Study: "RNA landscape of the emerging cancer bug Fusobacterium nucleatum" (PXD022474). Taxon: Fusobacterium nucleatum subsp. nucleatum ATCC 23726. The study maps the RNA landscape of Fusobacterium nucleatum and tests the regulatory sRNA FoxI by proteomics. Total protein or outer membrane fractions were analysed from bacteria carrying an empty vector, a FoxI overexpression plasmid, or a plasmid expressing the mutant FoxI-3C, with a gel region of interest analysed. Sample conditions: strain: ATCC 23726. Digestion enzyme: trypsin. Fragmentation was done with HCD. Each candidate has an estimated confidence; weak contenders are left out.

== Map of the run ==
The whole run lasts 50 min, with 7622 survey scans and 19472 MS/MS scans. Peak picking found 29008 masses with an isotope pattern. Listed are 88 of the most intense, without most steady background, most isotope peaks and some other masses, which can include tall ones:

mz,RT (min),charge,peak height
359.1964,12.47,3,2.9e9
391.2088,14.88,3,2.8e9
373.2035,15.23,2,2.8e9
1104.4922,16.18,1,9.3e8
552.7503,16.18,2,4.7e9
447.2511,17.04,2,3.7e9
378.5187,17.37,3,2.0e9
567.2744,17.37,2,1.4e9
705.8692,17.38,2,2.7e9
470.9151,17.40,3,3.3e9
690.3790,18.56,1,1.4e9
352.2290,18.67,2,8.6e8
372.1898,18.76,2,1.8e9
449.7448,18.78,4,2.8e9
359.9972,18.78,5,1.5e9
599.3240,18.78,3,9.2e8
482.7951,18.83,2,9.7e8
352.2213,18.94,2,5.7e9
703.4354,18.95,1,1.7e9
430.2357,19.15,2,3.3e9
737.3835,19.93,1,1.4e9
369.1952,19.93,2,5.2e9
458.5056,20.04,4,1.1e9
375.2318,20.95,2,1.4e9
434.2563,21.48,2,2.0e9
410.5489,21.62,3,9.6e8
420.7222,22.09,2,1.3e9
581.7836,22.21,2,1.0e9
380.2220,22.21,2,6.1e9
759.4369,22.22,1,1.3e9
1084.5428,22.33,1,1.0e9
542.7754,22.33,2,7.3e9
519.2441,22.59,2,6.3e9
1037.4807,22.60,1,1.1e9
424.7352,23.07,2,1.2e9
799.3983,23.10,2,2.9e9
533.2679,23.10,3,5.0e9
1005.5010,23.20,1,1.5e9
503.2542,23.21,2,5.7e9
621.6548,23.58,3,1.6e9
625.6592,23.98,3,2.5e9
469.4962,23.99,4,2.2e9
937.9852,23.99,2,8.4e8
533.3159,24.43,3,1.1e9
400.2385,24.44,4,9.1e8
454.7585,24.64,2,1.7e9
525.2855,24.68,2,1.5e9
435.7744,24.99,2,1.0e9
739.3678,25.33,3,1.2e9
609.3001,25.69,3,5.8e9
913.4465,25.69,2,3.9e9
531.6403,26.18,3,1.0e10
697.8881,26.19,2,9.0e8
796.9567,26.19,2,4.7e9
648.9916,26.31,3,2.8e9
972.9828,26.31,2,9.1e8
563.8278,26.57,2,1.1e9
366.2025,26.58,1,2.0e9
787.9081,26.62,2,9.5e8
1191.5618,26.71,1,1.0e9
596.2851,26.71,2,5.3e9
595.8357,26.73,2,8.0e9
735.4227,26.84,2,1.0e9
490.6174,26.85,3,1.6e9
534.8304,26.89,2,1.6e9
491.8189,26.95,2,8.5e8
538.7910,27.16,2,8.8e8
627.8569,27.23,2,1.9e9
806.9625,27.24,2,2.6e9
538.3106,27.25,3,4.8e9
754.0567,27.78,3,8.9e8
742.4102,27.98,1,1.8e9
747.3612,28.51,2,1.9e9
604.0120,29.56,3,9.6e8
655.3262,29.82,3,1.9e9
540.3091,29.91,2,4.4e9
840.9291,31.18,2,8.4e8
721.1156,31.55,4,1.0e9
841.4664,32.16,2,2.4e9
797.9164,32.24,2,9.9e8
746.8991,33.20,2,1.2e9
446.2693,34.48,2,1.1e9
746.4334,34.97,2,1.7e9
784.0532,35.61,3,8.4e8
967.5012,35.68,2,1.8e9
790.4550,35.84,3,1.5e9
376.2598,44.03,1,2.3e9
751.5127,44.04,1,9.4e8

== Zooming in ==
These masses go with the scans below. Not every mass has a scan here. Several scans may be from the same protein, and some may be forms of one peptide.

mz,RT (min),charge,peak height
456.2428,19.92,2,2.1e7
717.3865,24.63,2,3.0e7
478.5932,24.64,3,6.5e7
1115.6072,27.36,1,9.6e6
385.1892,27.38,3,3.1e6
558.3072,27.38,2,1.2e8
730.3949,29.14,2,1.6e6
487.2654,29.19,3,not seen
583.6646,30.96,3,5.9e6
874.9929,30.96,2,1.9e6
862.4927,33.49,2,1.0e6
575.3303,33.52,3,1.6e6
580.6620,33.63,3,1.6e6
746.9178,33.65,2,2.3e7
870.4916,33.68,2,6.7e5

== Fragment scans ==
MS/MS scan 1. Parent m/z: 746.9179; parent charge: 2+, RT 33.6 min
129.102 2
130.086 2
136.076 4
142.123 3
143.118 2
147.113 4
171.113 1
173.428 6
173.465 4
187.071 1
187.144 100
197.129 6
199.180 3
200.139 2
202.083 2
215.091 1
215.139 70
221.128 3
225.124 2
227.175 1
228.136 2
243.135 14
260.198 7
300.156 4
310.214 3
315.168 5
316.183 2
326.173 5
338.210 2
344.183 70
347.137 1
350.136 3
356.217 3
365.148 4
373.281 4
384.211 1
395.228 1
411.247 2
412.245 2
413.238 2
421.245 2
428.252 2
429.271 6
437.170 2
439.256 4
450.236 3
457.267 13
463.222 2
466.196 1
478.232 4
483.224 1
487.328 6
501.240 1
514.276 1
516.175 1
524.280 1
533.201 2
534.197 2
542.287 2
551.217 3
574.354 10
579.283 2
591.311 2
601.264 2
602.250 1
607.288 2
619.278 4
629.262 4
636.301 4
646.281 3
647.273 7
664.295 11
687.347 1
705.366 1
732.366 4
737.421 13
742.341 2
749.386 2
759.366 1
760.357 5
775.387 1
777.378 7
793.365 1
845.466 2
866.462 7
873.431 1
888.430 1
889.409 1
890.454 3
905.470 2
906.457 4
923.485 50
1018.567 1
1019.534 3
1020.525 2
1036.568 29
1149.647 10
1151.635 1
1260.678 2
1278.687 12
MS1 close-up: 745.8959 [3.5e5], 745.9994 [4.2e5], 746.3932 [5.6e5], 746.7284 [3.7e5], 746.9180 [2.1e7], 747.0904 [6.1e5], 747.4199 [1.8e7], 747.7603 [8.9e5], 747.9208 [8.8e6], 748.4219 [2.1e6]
Fragment annotation: 147.11 y1 +K, 260.20 y2 +L, 373.28 y3 +I, 487.33 y4 +N, 574.35 y5 +S, 737.42 y6 +Y, 866.46 y7 +E, 923.49 y8 +G, 1036.57 y9 +I, 1149.65 y10 +I, 1278.69 y11 +E, 215.14 b2 +TI, 344.18 b3 +E, 457.27 b4 +I, 129.10 y1-H2O, 130.09 y1-NH3, 905.47 y8-H2O, 906.46 y8-NH3, 1018.57 y9-H2O, 1019.53 y9-NH3, 1260.68 y11-H2O, 197.13 b2-H2O, 326.17 b3-H2O, 439.26 b4-H2O, 187.14 a2, 316.18 a3, 429.27 a4, 143.12 IG-CO internal, 171.11 IG internal, 187.07 GE internal, 199.18 II-CO internal, 200.14 NI-CO internal, 202.08 SN internal, 225.12 IE-H2O internal, 227.18 II internal, 228.14 NI internal, 243.14 IE internal, 300.16 IGE internal, 315.17 SNI internal, 338.21 IEI-H2O internal, 347.14 YSN-H2O internal, 350.14 GEY internal, 356.22 IEI internal, 365.15 YSN internal, 413.24 EIIG internal, 428.25 SNIL internal, 437.17 GEYS internal, 463.22 IGEY internal, 478.23 YSNI internal, 136.08 imm. Y
Interpretation: TIEIIGEYSNILK, very strong
Protein: DNA polymerase III, beta subunit (dnaN, D5RAM5)

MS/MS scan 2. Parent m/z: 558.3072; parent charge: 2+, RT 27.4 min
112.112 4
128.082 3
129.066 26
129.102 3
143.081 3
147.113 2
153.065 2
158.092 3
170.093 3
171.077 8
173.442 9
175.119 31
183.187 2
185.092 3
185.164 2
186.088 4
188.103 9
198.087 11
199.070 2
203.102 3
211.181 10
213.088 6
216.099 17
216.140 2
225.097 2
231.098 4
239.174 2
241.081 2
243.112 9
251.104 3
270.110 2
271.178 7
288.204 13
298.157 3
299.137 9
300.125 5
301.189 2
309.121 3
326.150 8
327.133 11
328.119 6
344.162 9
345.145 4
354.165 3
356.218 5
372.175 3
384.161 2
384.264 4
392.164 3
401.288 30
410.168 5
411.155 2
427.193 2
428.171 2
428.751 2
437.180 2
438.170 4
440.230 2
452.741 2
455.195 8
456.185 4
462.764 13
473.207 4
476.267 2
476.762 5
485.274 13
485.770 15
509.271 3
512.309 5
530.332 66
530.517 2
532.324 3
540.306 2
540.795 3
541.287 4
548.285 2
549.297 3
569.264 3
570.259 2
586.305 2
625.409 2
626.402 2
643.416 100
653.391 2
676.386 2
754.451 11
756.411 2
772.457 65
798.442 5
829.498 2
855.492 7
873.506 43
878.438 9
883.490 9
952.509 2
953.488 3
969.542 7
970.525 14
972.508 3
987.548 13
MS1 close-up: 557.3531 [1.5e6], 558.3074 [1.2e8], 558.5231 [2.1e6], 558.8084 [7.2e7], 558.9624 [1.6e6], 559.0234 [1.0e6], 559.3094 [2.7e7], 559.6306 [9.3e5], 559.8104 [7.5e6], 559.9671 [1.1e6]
Fragment annotation: 175.12 y1 +R, 288.20 y2 +I, 401.29 y3 +L, 530.33 y4 +E, 643.42 y5 +I, 772.46 y6 +E, 873.51 y7 +T, 987.55 y8 +N, 129.07 b2 +GA, 243.11 b3 +N, 158.09 y1-NH3, 271.18 y2-NH3, 384.26 y3-NH3, 625.41 y5-H2O, 754.45 y6-H2O, 855.49 y7-H2O, 969.54 y8-H2O, 970.53 y8-NH3, 485.27 y8-H2O++, 485.77 y8-NH3++, 225.10 b3-H2O, 326.15 b4-H2O, 327.13 b4-NH3, 455.20 b5-H2O, 569.26 b6-NH3, 549.30 precursor-H2O++, 186.09 AN internal, 188.10 NT-CO internal, 198.09 NT-H2O internal, 203.10 TE-CO internal, 213.09 TE-H2O internal, 216.10 NT internal, 231.10 TE internal, 354.17 EIE-H2O internal, 356.22 IEL internal, 372.18 EIE internal
Interpretation: GANTEIELIR, very strong
Protein: DNA polymerase III, beta subunit (dnaN, D5RAM5)

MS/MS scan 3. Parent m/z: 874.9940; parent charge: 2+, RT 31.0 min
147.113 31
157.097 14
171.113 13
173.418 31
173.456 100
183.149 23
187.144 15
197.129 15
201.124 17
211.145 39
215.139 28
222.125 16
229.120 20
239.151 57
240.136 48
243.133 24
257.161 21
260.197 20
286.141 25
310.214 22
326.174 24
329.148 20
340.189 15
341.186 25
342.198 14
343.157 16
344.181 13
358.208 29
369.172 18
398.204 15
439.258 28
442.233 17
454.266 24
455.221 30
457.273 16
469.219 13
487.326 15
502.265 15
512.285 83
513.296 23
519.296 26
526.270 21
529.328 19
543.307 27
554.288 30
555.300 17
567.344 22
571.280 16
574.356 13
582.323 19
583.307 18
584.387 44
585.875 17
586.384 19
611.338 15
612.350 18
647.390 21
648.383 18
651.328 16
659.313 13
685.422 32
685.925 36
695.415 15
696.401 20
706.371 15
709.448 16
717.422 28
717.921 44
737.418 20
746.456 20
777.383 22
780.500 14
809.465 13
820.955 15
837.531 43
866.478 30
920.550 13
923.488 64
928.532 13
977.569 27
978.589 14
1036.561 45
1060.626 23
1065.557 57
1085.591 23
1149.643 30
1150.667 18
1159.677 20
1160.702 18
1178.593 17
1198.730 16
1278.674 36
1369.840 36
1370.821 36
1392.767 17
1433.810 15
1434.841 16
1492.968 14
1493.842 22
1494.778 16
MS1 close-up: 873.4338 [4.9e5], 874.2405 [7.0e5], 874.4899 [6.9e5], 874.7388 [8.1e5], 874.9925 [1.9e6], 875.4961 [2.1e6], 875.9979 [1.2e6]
Relative to scan 1, the neutral mass is about 256.15 Da heavier. Shared peaks include that scan's y4, y5, y6, y7, y8, y9, y10 and y11.
Fragment annotation: 147.11 y1 +K, 260.20 y2 +L, 487.33 y4 +NI, 574.36 y5 +S, 737.42 y6 +Y, 866.48 y7 +E, 923.49 y8 +G, 1036.56 y9 +I, 1149.64 y10 +I, 1278.67 y11 +E, 696.40 y12++ +I, 257.16 b2 +QK, 358.21 b3 +T, 239.15 b2-H2O, 240.14 b2-NH3, 341.19 b3-NH3, 454.27 b4-NH3, 582.32 b5-H2O, 583.31 b5-NH3, 695.42 b6-H2O, 809.47 b7-NH3, 326.17 TIE-H2O internal, 344.18 TIE internal
Interpretation: QKTIEIIGEYSNILK, very strong
Protein: DNA polymerase III, beta subunit (dnaN, D5RAM5)

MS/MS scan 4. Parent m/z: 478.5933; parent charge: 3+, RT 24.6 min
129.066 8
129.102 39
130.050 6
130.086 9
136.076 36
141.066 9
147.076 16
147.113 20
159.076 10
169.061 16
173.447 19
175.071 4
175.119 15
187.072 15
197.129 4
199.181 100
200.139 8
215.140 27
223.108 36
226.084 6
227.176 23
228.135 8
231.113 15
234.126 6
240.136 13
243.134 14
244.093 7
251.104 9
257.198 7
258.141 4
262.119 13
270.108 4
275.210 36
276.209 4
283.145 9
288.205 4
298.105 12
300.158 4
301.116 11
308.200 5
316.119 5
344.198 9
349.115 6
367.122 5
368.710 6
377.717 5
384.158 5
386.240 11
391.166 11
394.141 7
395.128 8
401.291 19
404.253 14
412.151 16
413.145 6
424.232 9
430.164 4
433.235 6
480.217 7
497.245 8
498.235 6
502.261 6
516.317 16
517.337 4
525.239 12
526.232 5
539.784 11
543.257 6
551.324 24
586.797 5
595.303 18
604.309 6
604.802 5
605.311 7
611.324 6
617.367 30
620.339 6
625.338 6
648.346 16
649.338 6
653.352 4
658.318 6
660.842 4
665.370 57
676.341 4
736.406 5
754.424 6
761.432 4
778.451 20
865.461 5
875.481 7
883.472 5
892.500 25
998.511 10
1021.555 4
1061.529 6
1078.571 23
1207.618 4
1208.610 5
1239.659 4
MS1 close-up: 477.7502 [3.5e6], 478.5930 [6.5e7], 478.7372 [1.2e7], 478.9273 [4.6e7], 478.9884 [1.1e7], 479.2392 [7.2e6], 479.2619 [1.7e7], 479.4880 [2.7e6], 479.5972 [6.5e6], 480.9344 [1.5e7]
Fragment annotation: 147.11 y1 +K, 275.21 y2 +K, 404.25 y3 +E, 551.32 y4 +F, 665.37 y5 +N, 778.45 y6 +I, 892.50 y7 +N, 1021.56 y8 +E, 1078.57 y9 +G, 539.78 y9++, 1207.62 y10 +E, 604.31 y10++, 660.84 y11++ +L, 227.18 b2 +LL, 883.47 b8, 129.10 y1-H2O, 130.09 y1-NH3, 257.20 y2-H2O, 386.24 y3-H2O, 648.35 y5-NH3, 761.43 y6-NH3, 875.48 y7-NH3, 502.26 y8-H2O++, 1061.53 y9-NH3, 595.30 y10-H2O++, 865.46 b8-H2O, 199.18 a2, 298.11 EGE-H2O internal, 300.16 LEG internal, 301.12 GEN internal, 316.12 EGE internal, 391.17 NFE internal
Interpretation: LLEGENINFEKK, very strong
Protein: DNA polymerase III, beta subunit (dnaN, D5RAM5)

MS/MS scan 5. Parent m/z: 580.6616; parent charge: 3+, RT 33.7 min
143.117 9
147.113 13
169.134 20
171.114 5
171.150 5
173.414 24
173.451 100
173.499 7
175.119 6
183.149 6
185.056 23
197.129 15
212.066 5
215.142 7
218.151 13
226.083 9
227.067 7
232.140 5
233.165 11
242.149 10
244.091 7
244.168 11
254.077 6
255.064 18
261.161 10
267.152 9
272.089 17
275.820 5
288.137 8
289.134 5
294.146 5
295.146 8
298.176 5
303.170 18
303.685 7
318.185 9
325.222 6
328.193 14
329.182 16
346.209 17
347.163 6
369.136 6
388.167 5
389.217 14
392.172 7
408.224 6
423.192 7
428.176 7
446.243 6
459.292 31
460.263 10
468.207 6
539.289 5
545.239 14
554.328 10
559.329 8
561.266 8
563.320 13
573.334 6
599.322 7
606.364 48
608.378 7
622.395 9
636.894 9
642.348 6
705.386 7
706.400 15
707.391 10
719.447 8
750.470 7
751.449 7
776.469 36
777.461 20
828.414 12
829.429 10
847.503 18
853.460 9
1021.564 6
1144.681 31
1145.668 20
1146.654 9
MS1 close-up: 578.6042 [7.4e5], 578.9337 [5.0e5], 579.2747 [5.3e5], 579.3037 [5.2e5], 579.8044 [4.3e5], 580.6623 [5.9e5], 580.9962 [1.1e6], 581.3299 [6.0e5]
Fragment annotation: 147.11 y1 +K, 218.15 y2 +A, 346.21 y3 +Q, 459.29 y4 +I, 606.36 y5 +F, 303.69 y5++, 719.45 y6 +L, 776.47 y7 +G, 847.50 y8 +A, 1144.68 y11 +PSL, 636.89 y12++ +K, 272.09 b2 +[Acetyl]-DN, 369.14 b3 +P, 468.21 b4 +V, 329.18 y3-NH3, 254.08 b2-H2O, 255.06 b2-NH3, 244.09 a2, 242.15 LAG internal, 298.18 PSL internal, 318.19 GLF internal, 325.22 PVK internal, 389.22 FIQ internal, 622.40 PVKPSL internal
Interpretation: [Acetyl]-DNPVKPSLAGLFIQAK, strong
Protein: DNA polymerase III, beta subunit (dnaN, D5RAM5)

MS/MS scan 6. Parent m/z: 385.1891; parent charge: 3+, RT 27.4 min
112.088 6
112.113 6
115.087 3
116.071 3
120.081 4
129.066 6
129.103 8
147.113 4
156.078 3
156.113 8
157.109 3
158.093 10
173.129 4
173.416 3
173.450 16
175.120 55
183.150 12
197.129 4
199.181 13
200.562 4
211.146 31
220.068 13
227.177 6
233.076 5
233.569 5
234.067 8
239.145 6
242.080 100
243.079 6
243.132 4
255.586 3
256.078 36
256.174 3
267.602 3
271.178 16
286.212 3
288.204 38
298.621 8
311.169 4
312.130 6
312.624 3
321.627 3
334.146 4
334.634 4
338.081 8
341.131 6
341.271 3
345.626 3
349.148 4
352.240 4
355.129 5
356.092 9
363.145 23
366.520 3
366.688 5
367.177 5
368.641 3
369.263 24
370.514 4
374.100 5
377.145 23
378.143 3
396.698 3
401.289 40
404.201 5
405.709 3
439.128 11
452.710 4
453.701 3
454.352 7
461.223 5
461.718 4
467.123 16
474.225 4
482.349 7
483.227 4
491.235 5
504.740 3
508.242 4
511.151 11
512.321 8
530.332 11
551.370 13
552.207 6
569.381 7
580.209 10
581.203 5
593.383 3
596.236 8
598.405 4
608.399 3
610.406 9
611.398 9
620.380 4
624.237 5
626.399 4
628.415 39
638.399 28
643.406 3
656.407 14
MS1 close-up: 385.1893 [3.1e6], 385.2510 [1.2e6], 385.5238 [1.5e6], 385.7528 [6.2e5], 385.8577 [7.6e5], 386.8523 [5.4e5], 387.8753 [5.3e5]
Compared with scan 2, the neutral mass is about 37.95 Da heavier. Recurring here: that scan's b2, y1, y2, y3 and y4.
Fragment annotation: 175.12 y1 +R, 288.20 y2 +I, 401.29 y3 +L, 530.33 y4 +E, 405.71 y6++ +E[Cation:Ca]I, 129.07 b2 +GA, 511.15 b5 +NTE[Cation:Ca], 624.24 b6 +I, 157.11 y1-H2O, 158.09 y1-NH3, 271.18 y2-NH3, 512.32 y4-H2O, 396.70 y6-H2O++, 504.74 y8-NH3++, 596.24 a6, 112.09 imm. R-NH3
Interpretation: GANTEIELIR plus a calcium ion in place of two protons (+37.947 Da), site not determined, strong
Protein: DNA polymerase III, beta subunit (dnaN, D5RAM5)

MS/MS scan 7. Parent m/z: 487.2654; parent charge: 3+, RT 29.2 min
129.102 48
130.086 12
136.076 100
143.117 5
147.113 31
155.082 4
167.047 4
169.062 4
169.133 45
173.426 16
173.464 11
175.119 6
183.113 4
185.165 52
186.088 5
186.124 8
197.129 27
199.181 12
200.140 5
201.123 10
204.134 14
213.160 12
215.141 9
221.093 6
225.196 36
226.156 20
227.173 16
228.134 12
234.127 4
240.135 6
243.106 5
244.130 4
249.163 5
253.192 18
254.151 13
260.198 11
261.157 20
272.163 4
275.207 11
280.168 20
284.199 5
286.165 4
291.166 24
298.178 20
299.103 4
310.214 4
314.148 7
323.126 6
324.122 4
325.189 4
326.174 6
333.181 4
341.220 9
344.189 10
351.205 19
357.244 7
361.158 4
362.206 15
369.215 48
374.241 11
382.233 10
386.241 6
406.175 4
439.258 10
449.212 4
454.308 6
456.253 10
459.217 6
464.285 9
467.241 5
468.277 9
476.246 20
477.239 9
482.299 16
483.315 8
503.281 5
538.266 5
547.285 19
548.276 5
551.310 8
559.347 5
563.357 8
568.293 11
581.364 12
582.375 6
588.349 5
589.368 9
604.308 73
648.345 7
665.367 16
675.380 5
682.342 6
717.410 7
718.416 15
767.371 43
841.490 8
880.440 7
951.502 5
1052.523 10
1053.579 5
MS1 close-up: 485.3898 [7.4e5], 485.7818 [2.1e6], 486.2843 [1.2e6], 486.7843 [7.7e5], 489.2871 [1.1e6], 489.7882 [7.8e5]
Against scan 4, the neutral mass is about 26.02 Da heavier. The peaks in common include scan 4's y1, y2, y4, y5 and y10++. Shifted by that mass: scan 4's b2 to 253.19.
Fragment annotation: 147.11 y1 +K, 275.21 y2 +K, 551.31 y4 +FE, 665.37 y5 +N, 333.18 y5++, 604.31 y10++, 253.19 b2 +[Delta:H(2)C(2)]-LL, 382.23 b3 +E, 439.26 b4 +G, 568.29 b5 +E, 682.34 b6 +N, 129.10 y1-H2O, 130.09 y1-NH3, 386.24 y3-H2O, 648.35 y5-NH3, 225.20 a2
Interpretation: [Delta:H(2)C(2)]-LLEGENINFEKK, strong
Protein: DNA polymerase III, beta subunit (dnaN, D5RAM5)

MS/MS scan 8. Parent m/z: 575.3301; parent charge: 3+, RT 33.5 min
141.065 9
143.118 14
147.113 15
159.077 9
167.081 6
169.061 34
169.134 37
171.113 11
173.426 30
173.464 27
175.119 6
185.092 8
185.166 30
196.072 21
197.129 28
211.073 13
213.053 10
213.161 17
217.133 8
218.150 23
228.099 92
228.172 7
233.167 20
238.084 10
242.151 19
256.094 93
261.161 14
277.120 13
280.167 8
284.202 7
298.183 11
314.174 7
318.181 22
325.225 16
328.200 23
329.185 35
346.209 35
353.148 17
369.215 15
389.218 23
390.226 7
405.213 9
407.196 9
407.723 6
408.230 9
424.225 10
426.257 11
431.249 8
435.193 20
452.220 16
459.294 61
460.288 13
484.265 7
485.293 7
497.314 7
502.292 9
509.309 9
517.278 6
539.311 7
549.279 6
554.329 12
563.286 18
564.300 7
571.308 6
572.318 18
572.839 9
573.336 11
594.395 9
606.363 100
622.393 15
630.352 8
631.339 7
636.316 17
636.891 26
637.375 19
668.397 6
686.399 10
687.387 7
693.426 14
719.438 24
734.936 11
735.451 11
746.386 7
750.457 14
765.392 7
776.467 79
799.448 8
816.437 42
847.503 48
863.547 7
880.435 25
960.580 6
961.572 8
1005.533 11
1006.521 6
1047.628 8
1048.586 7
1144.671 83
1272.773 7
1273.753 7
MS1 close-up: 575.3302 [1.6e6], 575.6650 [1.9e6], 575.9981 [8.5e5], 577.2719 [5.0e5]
Relative to scan 5, the neutral mass is about 15.99 Da lighter. Shared peaks include that scan's y3, y4, y5, y6, y7, y8, y11 and y12++. Moved by the same mass: that scan's b2 to 256.09, b3 to 353.15, b4 to 452.22.
Fragment annotation: 147.11 y1 +K, 218.15 y2 +A, 346.21 y3 +Q, 459.29 y4 +I, 606.36 y5 +F, 719.44 y6 +L, 776.47 y7 +G, 847.50 y8 +A, 960.58 y9 +L, 1047.63 y10 +S, 1144.67 y11 +P, 572.84 y11++, 1272.77 y12 +K, 636.89 y12++, 734.94 y14++ +PV, 256.09 b2 +[Delta:H(2)C(2)]-DN, 353.15 b3 +P, 452.22 b4 +V, 1005.53 b10, 328.20 y3-H2O, 329.19 y3-NH3, 238.08 b2-H2O, 435.19 b4-NH3, 563.29 b5-NH3, 746.39 b7-H2O, 228.10 a2, 143.12 GL-CO internal, 167.08 PS-H2O internal, 169.13 PV-CO internal, 171.11 GL internal, 185.09 PS internal, 197.13 PV internal, 228.17 VK internal, 233.17 LF-CO internal, 242.15 IQ internal, 261.16 LF internal, 318.18 GLF internal, 325.23 PVK internal, 369.22 PSLA internal, 389.22 FIQ internal, 509.31 PVKPS internal, 622.39 PVKPSL internal, 573.34 y11++ M+1
Interpretation: [Delta:H(2)C(2)]-DNPVKPSLAGLFIQAK, strong
Protein: DNA polymerase III, beta subunit (dnaN, D5RAM5)

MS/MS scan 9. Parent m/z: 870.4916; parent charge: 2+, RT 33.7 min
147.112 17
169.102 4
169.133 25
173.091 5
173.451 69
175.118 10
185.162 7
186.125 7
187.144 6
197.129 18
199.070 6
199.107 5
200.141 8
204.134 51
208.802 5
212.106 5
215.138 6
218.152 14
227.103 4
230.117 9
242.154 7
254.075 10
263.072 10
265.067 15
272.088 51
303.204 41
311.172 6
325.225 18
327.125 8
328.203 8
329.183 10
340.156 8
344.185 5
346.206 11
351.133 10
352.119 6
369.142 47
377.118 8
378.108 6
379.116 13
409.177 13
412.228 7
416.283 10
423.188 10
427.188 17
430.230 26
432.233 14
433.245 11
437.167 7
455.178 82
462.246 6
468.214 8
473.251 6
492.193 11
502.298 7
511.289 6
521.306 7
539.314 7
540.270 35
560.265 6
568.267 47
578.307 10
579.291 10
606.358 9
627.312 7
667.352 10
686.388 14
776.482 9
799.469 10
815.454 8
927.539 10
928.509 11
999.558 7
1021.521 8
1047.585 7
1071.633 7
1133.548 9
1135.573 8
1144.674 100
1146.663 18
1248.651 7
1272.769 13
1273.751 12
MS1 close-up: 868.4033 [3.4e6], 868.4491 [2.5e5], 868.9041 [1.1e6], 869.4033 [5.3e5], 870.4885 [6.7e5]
The same neutral mass as scan 5, in a different charge state and at about the same time. Shared peaks include scan 5's b2, b3, b4, y1, y2, y3, y5 and y11.
Fragment annotation: 147.11 y1 +K, 218.15 y2 +A, 346.21 y3 +Q, 606.36 y5 +FI, 1144.67 y11, 1272.77 y12 +K, 272.09 b2 +[Acetyl]-DN, 369.14 b3 +P, 468.21 b4 +V, 1021.52 b10, 200.14 y2-H2O, 329.18 y3-NH3, 254.08 b2-H2O, 351.13 b3-H2O, 352.12 b3-NH3, 311.17 NPV internal, 325.23 PVK internal
Interpretation: [Acetyl]-DNPVKPSLAGLFIQAK, strong
Protein: DNA polymerase III, beta subunit (dnaN, D5RAM5)

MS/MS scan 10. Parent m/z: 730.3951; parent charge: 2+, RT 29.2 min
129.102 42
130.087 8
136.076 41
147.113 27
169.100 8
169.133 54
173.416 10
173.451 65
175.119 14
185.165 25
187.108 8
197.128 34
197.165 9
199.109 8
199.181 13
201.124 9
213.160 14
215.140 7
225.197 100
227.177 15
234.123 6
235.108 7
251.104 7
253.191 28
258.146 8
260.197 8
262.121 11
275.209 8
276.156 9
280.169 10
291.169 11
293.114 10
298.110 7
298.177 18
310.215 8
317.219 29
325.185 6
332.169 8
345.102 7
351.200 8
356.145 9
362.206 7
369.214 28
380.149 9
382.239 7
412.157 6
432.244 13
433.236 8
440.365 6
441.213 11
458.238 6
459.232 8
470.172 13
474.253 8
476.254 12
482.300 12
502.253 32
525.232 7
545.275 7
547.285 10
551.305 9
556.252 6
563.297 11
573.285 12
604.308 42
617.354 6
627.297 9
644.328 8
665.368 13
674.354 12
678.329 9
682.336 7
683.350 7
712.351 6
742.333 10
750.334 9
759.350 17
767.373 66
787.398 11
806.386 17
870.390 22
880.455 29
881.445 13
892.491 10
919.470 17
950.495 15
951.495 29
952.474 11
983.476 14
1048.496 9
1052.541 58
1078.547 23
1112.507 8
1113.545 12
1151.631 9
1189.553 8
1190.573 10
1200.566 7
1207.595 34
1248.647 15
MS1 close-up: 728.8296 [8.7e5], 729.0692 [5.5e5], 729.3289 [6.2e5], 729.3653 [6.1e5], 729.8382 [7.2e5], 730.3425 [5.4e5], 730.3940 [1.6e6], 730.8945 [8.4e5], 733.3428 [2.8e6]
Same neutral mass as scan 7, at another charge and at about the same time. The peaks in common include that scan's b2, b3, b6, y1, y2, y5 and y10++.
Fragment annotation: 147.11 y1 +K, 275.21 y2 +K, 665.37 y5 +NFE, 892.49 y7 +NI, 1078.55 y9 +GE, 1207.60 y10 +E, 604.31 y10++, 253.19 b2 +[Delta:H(2)C(2)]-LL, 382.24 b3 +E, 682.34 b6 +GEN, 129.10 y1-H2O, 130.09 y1-NH3, 1190.57 y10-NH3, 225.20 a2
Interpretation: [Delta:H(2)C(2)]-LLEGENINFEKK, moderate
Protein: DNA polymerase III, beta subunit (dnaN, D5RAM5), if the peptide is right

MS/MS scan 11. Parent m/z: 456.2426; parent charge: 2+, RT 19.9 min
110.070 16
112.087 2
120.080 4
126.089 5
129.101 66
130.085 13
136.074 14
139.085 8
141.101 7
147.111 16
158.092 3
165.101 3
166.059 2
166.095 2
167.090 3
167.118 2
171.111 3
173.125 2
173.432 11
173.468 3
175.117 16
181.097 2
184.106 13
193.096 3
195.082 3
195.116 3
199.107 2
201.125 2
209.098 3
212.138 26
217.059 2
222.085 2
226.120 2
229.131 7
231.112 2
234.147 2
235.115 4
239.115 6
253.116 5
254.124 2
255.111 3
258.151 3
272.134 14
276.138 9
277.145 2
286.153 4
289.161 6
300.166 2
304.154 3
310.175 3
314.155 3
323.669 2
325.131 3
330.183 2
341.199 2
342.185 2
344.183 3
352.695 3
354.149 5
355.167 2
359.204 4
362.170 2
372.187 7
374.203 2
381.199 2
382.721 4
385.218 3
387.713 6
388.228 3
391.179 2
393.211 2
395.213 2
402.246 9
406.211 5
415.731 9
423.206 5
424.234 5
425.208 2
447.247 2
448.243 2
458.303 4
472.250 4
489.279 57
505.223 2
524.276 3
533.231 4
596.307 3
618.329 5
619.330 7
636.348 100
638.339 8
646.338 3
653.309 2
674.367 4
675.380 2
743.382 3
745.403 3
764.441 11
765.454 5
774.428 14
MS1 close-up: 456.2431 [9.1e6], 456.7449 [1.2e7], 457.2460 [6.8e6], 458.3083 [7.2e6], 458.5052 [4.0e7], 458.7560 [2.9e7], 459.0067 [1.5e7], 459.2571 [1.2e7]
Fragment annotation: 175.12 y1 +R, 289.16 y2 +N, 402.25 y3 +I, 489.28 y4 +S, 636.35 y5 +F, 764.44 y6 +K, 382.72 y6++, 276.14 b2 +M[Oxidation]K, 423.21 b3 +F, 158.09 y1-NH3, 272.13 y2-NH3, 385.22 y3-NH3, 472.25 y4-NH3, 618.33 y5-H2O, 212.14 b2-CH4SO, 395.21 a3, 112.09 imm. R-NH3, 120.08 imm. F
Interpretation: M[Oxidation]KFSINR, very strong
Protein: DNA polymerase III, beta subunit (dnaN, D5RAM5)

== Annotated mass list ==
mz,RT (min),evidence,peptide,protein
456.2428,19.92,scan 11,M[Oxidation]KFSINR,dnaN
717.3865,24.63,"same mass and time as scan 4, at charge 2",LLEGENINFEKK,dnaN
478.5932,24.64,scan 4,LLEGENINFEKK,dnaN
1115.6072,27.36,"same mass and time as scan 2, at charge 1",GANTEIELIR,dnaN
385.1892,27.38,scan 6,GANTEIELIR with a calcium ion in place of two protons (+37.947 Da); the site is not settled,dnaN
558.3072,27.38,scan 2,GANTEIELIR,dnaN
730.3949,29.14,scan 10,[Delta:H(2)C(2)]-LLEGENINFEKK (uncertain),"dnaN, if the peptide is right"
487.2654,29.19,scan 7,[Delta:H(2)C(2)]-LLEGENINFEKK,dnaN
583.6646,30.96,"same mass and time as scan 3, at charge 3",QKTIEIIGEYSNILK,dnaN
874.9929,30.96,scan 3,QKTIEIIGEYSNILK,dnaN
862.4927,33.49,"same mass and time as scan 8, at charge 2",[Delta:H(2)C(2)]-DNPVKPSLAGLFIQAK,dnaN
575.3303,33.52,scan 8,[Delta:H(2)C(2)]-DNPVKPSLAGLFIQAK,dnaN
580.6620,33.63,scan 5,[Acetyl]-DNPVKPSLAGLFIQAK,dnaN
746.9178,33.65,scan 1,TIEIIGEYSNILK,dnaN
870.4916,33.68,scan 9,[Acetyl]-DNPVKPSLAGLFIQAK,dnaN

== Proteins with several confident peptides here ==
- Scans 1, 2, 3, 4, 5, 6, 7, 8, 9 and 11: 6 peptides of DNA polymerase III, beta subunit (dnaN, D5RAM5). These scans cover residues 1-38, 46-55 and 80-91 of its 364 residues. Scan 10 may belong here too.